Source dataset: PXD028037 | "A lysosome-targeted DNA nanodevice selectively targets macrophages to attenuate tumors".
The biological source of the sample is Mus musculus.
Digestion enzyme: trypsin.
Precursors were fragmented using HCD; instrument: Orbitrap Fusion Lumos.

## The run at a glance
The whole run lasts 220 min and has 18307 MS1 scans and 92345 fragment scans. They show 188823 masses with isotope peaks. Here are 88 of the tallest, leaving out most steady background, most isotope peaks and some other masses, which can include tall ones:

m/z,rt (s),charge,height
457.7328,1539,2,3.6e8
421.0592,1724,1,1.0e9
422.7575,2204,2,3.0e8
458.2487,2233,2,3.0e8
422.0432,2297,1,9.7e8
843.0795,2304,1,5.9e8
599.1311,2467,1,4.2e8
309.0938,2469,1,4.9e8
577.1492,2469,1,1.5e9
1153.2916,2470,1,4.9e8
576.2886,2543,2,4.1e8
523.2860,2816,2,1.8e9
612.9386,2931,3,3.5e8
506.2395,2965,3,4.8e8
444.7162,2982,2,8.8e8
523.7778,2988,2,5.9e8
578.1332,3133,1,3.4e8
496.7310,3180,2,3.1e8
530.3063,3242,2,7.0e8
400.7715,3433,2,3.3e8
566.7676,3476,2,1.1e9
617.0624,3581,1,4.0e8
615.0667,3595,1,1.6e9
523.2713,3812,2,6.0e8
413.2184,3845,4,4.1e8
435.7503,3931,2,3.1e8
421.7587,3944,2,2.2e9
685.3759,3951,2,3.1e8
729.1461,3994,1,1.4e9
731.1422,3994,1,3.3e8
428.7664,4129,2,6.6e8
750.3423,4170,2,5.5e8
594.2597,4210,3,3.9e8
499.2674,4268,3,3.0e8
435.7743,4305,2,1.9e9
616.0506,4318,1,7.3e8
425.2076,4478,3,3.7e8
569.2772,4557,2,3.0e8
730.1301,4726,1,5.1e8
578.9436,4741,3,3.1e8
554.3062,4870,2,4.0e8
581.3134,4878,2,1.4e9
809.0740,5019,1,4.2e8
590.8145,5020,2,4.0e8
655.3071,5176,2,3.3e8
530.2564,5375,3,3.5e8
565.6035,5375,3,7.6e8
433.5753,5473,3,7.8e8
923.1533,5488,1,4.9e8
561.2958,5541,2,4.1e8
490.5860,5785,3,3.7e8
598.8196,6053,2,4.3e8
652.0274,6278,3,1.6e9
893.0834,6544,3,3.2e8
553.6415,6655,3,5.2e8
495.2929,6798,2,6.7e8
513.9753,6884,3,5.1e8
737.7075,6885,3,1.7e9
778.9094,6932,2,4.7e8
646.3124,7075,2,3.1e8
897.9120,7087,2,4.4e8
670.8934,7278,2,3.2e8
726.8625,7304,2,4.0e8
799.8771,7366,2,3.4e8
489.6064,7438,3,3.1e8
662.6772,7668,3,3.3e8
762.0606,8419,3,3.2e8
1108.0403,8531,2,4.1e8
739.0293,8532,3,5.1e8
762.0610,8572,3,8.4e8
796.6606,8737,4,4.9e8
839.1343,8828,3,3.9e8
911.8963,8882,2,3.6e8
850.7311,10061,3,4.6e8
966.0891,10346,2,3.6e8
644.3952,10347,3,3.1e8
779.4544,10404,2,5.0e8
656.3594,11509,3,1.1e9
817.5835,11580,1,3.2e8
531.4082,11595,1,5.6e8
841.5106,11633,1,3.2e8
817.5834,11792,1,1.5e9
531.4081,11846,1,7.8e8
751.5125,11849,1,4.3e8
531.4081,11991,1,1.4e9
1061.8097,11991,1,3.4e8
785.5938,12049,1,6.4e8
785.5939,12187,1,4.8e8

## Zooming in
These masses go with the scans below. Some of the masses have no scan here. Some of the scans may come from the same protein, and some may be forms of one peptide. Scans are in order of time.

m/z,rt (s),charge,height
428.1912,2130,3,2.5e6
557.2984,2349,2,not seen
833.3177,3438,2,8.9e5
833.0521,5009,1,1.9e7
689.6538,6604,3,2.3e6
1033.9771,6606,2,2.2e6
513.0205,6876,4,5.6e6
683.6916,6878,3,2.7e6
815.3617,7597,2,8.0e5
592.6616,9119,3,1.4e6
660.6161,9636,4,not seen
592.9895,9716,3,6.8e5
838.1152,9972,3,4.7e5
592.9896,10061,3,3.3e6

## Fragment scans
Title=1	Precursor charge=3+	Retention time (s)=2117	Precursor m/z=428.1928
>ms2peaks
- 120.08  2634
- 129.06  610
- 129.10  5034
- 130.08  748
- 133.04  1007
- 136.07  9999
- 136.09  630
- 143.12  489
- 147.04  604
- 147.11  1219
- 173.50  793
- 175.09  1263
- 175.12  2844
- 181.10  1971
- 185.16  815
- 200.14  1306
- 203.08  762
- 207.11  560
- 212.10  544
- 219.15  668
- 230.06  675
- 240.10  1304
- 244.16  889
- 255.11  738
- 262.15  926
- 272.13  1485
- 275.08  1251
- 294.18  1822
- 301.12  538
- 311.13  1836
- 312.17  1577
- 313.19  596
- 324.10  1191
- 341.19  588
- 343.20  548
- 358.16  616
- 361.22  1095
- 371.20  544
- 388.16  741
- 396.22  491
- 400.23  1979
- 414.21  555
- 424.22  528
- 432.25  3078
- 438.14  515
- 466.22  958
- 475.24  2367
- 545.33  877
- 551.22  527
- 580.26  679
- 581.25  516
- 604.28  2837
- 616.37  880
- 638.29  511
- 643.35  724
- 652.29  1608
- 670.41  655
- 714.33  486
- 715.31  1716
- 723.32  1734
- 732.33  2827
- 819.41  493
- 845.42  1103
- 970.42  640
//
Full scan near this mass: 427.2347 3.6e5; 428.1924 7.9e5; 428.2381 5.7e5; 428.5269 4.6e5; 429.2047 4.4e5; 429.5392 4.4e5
Ions assigned:
133.04  immonium C(cam)
136.07  immonium Y
175.12  y1
312.17  y2
324.10  b2
358.16  y5-17(2+)
388.16  internal C(cam)NL
414.21  y6-18(2+)
438.14  b3
475.24  y3
551.22  b4
604.28  y4
714.33  y5-18
715.31  y5-17
732.33  y5
845.42  y6
Candidates:
* YC(cam)NLQEYHR (confidence 99%)

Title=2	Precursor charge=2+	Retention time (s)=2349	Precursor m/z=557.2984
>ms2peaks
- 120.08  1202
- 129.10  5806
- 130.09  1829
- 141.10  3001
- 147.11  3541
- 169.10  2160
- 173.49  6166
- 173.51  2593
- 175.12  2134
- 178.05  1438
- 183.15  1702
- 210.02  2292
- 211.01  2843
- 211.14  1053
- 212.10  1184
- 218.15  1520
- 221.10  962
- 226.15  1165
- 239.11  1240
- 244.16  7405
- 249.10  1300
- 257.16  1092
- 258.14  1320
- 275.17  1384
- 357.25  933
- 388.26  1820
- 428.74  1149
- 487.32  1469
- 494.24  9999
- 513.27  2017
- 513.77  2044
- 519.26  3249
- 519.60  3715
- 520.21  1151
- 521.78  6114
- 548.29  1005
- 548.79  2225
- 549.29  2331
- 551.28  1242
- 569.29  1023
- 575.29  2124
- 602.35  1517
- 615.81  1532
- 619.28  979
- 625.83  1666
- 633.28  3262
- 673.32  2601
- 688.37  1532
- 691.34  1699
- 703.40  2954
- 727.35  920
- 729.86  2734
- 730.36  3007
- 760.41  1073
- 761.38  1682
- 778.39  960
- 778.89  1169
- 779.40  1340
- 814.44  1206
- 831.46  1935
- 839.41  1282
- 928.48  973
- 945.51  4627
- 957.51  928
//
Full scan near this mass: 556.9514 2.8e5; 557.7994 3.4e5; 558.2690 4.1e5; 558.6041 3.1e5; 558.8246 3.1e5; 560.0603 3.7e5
Ions assigned:
129.10  y1-18
130.09  y1-17
141.10  a2
147.11  y1
169.10  b2
257.16  y2-18
258.14  y2-17
275.17  y2
388.26  y3
487.32  y4
494.24  b5-18
513.27  y9-17(2+)
513.77  y9-17(2+) 13C
521.78  y9(2+)
548.29  p-18(2+)
548.79  p-17(2+)
549.29  p-17(2+) 13C
602.35  y5
703.40  y6
814.44  y7-17
831.46  y7
839.41  b8
928.48  y8-17
945.51  y8
Candidates:
* APNQTDVLQK (confidence 99%)

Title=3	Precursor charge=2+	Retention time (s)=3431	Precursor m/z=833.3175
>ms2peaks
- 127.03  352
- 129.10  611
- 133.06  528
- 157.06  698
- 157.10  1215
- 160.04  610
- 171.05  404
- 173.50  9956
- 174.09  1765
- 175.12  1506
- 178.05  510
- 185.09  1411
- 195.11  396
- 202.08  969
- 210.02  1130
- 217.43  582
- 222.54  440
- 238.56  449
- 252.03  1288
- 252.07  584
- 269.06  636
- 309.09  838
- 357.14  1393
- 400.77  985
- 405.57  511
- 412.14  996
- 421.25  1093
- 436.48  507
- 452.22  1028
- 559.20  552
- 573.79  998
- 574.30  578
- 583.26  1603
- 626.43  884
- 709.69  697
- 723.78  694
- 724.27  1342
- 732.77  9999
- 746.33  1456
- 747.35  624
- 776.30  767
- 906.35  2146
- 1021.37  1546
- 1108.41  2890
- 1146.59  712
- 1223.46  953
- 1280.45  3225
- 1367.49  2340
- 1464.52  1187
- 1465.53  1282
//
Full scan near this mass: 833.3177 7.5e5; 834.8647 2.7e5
Ions assigned:
157.10  internal SP-28
174.09  a2
175.12  y1
185.09  internal SP
202.08  b2
357.14  internal PSGD
452.22  y3
583.26  y4
723.78  y12-18(2+)
724.27  y12-17(2+)
732.77  y12(2+)
746.33  y5
776.30  y13(2+)
906.35  y6
1021.37  y7
1108.41  y8
1223.46  y9
1280.45  y10
1367.49  y11
1464.52  y12
1465.53  y12 13C
Candidates:
* NSPSGDSDC(cam)YMNYR (confidence 99%)

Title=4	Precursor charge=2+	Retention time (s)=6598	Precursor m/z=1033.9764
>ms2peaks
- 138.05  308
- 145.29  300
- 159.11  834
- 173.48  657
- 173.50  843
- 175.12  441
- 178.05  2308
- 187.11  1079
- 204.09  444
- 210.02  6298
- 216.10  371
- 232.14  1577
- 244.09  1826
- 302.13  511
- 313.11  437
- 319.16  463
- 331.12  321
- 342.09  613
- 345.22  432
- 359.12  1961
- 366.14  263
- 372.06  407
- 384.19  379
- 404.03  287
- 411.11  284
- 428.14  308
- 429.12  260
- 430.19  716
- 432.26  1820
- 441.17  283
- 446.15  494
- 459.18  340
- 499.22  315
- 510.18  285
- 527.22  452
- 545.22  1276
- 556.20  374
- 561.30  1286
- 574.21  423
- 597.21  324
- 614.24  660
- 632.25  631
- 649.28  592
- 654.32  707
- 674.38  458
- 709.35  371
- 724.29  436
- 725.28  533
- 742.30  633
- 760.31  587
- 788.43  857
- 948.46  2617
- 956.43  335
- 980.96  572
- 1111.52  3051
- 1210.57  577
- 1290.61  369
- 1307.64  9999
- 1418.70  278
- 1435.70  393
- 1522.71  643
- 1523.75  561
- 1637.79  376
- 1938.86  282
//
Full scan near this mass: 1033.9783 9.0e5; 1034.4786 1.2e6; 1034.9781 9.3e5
Ions assigned:
159.11  a2
175.12  y1
187.11  b2
216.10  internal SQ
232.14  y2
244.09  internal DQ
302.13  b3
313.11  internal QDS-18
331.12  internal QDS
345.22  y3
359.12  internal DQD
430.19  b4
432.26  y4
446.15  internal DQDS
459.18  internal QDSQ
527.22  b5-18
545.22  b5
561.30  y5
614.24  b6-18
632.25  b6
654.32  y11(2+)
674.38  y6
709.35  y12-18(2+)
742.30  b7-18
760.31  b7
788.43  y7
948.46  y8
956.43  b9
1111.52  y9
1210.57  y10
1290.61  y11-17
1307.64  y11
1435.70  y12
1522.71  y13
Candidates:
* SVDQDSQPVYC(cam)NLESLGR (confidence 99%)

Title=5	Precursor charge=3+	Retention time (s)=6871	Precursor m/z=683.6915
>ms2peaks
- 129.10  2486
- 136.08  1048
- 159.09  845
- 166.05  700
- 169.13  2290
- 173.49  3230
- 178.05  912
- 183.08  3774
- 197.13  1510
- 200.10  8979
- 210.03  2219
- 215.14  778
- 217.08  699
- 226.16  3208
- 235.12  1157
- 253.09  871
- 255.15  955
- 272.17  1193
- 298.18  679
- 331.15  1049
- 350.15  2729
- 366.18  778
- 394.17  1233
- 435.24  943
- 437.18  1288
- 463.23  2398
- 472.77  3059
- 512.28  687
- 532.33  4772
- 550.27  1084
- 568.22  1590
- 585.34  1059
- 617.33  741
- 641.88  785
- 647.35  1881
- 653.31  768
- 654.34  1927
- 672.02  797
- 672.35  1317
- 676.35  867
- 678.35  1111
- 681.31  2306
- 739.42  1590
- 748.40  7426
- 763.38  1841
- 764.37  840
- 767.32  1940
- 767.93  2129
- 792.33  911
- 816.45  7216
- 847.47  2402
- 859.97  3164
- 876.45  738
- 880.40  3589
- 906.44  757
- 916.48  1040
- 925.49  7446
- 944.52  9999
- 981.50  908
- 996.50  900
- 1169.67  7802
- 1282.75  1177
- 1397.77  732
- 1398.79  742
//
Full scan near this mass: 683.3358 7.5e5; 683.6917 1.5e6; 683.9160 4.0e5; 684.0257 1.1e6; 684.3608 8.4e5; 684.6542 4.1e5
Ions assigned:
169.13  internal PV-28
183.08  b2-17
197.13  internal PV
200.10  b2
217.08  internal TD
226.16  internal PK
235.12  internal PH
253.09  internal HD
255.15  y2-17
272.17  y2
298.18  internal PVT
331.15  b3
350.15  internal PHD
366.18  internal HDI
437.18  internal SPHD
463.23  internal PHDI
472.77  y8(2+)
532.33  y4
585.34  y10(2+)
617.33  y16(3+)
641.88  y11(2+)
647.35  y5
748.40  y6
767.32  b7
767.93  y13(2+)
816.45  y14(2+)
847.47  y7
859.97  y15(2+)
880.40  b8
916.48  y16-18(2+)
925.49  y16(2+)
944.52  y8
1169.67  y10
1282.75  y11
1397.77  y12
Candidates:
* AQMSPHDIPKPVTDFLPR (confidence 99%)

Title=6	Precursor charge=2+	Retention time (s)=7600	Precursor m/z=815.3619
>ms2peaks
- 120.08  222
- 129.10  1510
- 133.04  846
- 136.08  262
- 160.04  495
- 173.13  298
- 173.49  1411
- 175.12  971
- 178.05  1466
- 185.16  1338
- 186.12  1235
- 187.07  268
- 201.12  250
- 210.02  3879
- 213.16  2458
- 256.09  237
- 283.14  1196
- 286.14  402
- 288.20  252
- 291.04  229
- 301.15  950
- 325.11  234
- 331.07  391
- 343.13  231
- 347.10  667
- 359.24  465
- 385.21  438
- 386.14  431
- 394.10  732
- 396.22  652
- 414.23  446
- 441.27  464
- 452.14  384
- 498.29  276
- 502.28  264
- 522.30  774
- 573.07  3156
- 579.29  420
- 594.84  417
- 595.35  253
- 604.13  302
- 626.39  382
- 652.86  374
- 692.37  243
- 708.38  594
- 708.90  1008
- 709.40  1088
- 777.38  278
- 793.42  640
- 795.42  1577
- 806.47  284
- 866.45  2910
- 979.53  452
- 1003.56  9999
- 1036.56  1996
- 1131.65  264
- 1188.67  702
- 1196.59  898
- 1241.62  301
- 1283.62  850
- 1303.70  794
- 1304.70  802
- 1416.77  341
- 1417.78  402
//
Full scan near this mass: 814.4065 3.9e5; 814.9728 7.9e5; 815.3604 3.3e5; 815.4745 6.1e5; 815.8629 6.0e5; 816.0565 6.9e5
Ions assigned:
133.04  immonium C(cam)
136.08  immonium Y
175.12  y1
187.07  b2
288.20  y2
347.10  b3
359.24  y3
522.30  y4
708.38  y5
795.42  y6
866.45  y7
979.53  y8
1036.56  y9
1196.59  y10
1283.62  y11
Candidates:
* ADC(cam)SC(cam)GLASWYALR (confidence 99%)

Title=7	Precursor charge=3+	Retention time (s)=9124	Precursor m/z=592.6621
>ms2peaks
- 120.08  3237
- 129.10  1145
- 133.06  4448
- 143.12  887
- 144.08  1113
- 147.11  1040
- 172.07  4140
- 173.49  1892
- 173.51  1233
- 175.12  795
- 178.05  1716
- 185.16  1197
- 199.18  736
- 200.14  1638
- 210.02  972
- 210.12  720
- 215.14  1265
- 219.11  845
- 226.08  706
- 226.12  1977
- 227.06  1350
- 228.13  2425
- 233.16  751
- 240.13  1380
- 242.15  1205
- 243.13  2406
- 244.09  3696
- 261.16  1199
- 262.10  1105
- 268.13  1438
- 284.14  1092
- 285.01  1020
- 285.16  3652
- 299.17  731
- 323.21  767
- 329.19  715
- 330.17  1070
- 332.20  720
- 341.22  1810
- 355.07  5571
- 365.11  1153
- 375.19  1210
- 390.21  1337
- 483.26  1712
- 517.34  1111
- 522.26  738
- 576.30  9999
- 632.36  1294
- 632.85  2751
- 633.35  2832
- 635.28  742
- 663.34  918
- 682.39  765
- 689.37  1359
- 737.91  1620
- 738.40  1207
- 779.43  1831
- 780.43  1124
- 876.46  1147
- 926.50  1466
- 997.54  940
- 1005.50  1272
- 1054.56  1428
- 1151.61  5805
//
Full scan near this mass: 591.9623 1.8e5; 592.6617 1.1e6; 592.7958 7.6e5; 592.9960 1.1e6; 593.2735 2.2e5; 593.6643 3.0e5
Ions assigned:
120.08  immonium F
129.10  y1-18
144.08  a2
147.11  y1
172.07  b2
226.12  internal PGA
268.13  b3-17
285.16  b3
299.17  internal GLQ
341.22  internal LQV
517.34  y4
576.30  y10(2+)
632.36  y5
632.85  y11(2+)
633.35  y11(2+) 13C
635.28  internal PGAFFD
682.39  y12(2+)
737.91  y13-17(2+)
779.43  b8
926.50  y7
997.54  b10
1054.56  y9
1151.61  y10
Candidates:
* NGLQVLPGAFFDKLEK (confidence 99%)

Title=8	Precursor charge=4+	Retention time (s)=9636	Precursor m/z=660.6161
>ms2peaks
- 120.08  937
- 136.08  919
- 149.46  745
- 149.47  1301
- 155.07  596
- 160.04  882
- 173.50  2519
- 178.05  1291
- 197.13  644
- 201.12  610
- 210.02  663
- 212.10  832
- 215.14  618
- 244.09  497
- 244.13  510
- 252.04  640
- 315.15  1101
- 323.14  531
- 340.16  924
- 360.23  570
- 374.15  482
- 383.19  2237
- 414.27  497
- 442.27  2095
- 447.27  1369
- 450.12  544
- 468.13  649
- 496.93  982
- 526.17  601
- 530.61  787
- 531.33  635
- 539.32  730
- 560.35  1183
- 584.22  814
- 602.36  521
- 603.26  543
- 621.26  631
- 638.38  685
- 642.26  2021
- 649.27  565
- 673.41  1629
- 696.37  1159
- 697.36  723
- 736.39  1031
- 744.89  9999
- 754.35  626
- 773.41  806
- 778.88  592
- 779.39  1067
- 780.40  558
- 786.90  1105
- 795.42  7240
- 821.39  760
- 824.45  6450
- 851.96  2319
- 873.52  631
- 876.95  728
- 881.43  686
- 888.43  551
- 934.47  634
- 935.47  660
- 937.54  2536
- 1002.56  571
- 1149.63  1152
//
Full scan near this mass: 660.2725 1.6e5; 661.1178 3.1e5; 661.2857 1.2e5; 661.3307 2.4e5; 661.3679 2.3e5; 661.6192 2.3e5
Ions assigned:
120.08  immonium F
197.13  internal VP
201.12  internal LS
212.10  internal PN
215.14  internal IT
244.13  b2
340.16  internal PNQ
360.23  y3
383.19  internal PVAD
414.27  a4
442.27  b4
447.27  y4
496.93  y13(3+)
530.61  y14(3+)
539.32  b5
560.35  y5
638.38  b6
696.37  y12(2+)
736.39  y13-17(2+)
744.89  y13(2+)
786.90  y14-17(2+)
795.42  y14(2+)
824.45  b8
851.96  y15(2+)
873.52  y8
937.54  b9
1002.56  y9
1149.63  y10
Candidates:
* DKVVPVADIITPNQFEAELLSGRK (confidence 99%)

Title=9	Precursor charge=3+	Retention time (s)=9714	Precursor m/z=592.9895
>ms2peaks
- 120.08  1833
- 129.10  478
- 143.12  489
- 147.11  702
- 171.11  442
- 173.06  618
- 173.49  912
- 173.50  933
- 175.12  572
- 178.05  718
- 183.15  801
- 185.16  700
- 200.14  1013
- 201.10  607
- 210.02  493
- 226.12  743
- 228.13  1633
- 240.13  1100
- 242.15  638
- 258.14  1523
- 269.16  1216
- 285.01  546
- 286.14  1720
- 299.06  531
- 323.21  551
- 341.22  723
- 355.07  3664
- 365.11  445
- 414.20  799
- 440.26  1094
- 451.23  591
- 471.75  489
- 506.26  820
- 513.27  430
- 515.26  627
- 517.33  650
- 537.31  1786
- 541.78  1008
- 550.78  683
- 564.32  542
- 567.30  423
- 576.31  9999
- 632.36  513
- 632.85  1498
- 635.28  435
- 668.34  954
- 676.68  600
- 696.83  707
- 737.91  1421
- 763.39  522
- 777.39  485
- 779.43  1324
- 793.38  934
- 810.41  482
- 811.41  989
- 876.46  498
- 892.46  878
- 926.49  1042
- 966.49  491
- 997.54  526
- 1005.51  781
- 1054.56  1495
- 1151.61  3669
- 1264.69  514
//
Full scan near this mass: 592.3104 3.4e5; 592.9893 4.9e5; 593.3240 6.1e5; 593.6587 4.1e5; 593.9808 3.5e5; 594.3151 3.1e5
Relative to scan 7, this peptide measures about 0.98 Da heavier. Recurring here: that scan's y1, y4, y5, y7, y9, y10, y10(2+) and y11(2+). Shifted by that mass: scan 7's b2 to 173.06, b3 to 286.14.
Ions assigned:
120.08  immonium F
129.10  y1-18
143.12  internal GL-28
147.11  y1
171.11  internal GL
173.06  b2
200.14  internal QV-28
226.12  internal PGA
228.13  internal QV
242.15  internal LQ
258.14  a3
286.14  b3
341.22  internal LQV
414.20  b4
513.27  b5
517.33  y4
567.30  y10-18(2+)
576.31  y10(2+)
632.36  y5
632.85  y11(2+)
635.28  internal PGAFFD
737.91  y13-17(2+)
763.39  b8-17
779.43  y6
926.49  y7
997.54  y8
1054.56  y9
1151.61  y10
1264.69  y11
Candidates:
* N(deam)GLQVLPGAFFDKLEK (confidence 98%)

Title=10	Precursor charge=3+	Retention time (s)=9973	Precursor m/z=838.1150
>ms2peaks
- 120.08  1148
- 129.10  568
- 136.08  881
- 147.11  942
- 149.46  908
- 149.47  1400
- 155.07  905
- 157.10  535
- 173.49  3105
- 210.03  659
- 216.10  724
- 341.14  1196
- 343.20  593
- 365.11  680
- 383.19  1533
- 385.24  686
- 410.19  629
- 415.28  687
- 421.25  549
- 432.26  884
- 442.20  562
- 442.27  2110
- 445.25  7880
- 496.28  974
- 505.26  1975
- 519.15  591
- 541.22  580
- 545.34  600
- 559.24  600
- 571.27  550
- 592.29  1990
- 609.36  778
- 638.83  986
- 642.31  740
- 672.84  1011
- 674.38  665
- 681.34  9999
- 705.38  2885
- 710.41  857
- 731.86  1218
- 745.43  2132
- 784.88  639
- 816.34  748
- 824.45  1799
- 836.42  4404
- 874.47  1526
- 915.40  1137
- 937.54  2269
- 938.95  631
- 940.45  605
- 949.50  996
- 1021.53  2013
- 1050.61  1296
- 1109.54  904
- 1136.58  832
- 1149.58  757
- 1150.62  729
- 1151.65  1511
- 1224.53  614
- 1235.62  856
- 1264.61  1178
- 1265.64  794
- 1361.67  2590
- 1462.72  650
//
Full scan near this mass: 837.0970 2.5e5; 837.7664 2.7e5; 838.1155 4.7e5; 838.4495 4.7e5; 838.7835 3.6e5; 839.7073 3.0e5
Relative to scan 8, this peptide measures about 127.11 Da lighter. Shared peaks include that scan's b4, b8 and b9. Moved by the same mass, divided by the ion's charge: scan 8's y13(2+) to 681.34 (y12(2+) here), y14(2+) to 731.86 (y13(2+) here).
Ions assigned:
120.08  immonium F
341.14  internal PN(deam)Q
343.20  b3
383.19  internal PVAD
432.26  y4
442.27  b4
496.28  internal PVADI
545.34  y5
609.36  internal PVADII
674.38  y6
681.34  y12(2+)
731.86  y13(2+)
745.43  y7
824.45  b8
836.42  y15-17(2+)
874.47  y8
937.54  b9
1021.53  y9
1050.61  b10
1149.58  y10
1151.65  b11
1264.61  y11
1361.67  y12
1462.72  y13
Candidates:
* DKVVPVADIITPN(deam)QFEAELLSGR (confidence 95%)

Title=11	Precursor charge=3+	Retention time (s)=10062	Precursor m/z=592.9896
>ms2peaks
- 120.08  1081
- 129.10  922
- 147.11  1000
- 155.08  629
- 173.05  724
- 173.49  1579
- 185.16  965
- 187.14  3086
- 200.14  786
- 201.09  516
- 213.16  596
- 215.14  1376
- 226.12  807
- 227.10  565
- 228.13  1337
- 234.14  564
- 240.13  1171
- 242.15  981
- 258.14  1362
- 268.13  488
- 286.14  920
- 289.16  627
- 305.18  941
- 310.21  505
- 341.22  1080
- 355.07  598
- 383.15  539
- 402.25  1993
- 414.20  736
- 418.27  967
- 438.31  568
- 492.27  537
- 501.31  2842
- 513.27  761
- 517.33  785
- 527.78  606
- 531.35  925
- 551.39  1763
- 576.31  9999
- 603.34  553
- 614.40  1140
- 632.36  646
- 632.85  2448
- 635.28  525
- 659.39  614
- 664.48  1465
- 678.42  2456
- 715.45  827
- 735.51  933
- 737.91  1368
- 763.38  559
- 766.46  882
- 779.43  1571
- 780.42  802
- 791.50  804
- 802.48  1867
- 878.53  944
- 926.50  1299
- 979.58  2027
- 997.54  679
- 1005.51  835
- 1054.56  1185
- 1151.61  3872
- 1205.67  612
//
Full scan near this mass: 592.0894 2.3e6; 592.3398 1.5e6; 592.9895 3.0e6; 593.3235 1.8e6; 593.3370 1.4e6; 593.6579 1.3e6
Same precursor as scan 9, but 6 min later. Shared peaks include scan 9's y5, y6, y7, y8, y9, y10, y10(2+) and y11(2+).
Ions assigned:
120.08  immonium F
129.10  y1-18
147.11  y1
155.08  internal PG
173.05  b2
185.16  internal VL-28
200.14  internal QV-28
213.16  internal VL
226.12  internal PGA
228.13  internal QV
242.15  internal LQ
258.14  a3
268.13  b3-18
286.14  b3
310.21  internal VLP
341.22  internal LQV
414.20  b4
513.27  b5
517.33  y4
527.78  y9(2+)
576.31  y10(2+)
632.36  y5
632.85  y11(2+)
635.28  internal PGAFFD
737.91  y13-17(2+)
779.43  y6
780.42  b8
926.50  y7
997.54  y8
1054.56  y9
1151.61  y10
Candidates:
* N(deam)GLQVLPGAFFDKLEK (confidence 98%)

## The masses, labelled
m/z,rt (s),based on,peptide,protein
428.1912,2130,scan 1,YC(cam)NLQEYHR,Ifit3
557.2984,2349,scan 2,APNQTDVLQK,Ifit3
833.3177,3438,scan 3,NSPSGDSDC(cam)YMNYR,Lrrc25
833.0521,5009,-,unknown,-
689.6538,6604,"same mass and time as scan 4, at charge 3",SVDQDSQPVYC(cam)NLESLGR,Lrrc25
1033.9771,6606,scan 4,SVDQDSQPVYC(cam)NLESLGR,Lrrc25
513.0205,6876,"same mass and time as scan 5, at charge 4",AQMSPHDIPKPVTDFLPR,Lrrc25
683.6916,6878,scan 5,AQMSPHDIPKPVTDFLPR,Lrrc25
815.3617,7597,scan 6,ADC(cam)SC(cam)GLASWYALR,Lrrc25
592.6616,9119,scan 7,NGLQVLPGAFFDKLEK,Lrrc25
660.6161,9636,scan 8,DKVVPVADIITPNQFEAELLSGRK,Pdxk
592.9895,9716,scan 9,N(deam)GLQVLPGAFFDKLEK,Lrrc25
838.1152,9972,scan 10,DKVVPVADIITPN(deam)QFEAELLSGR,Pdxk
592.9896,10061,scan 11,N(deam)GLQVLPGAFFDKLEK,Lrrc25

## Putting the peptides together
- Scans 1 and 2: 2 peptides of Interferon-induced protein with tetratricopeptide repeats 3 (Ifit3, Q64345). These scans cover residues 237-246 and 365-373 of its 403 residues.
- Scans 3, 4, 5, 6, 7, 9 and 11: 5 peptides of Leucine-rich repeat-containing protein 25 (Lrrc25, Q8K1T1). These scans cover residues 75-90, 118-131, 208-225 and 266-297 of its 297 residues.
- Scans 8 and 10: 2 peptides of Pyridoxal kinase (Pdxk, Q8K183). These scans cover residues 138-161 of its 312 residues.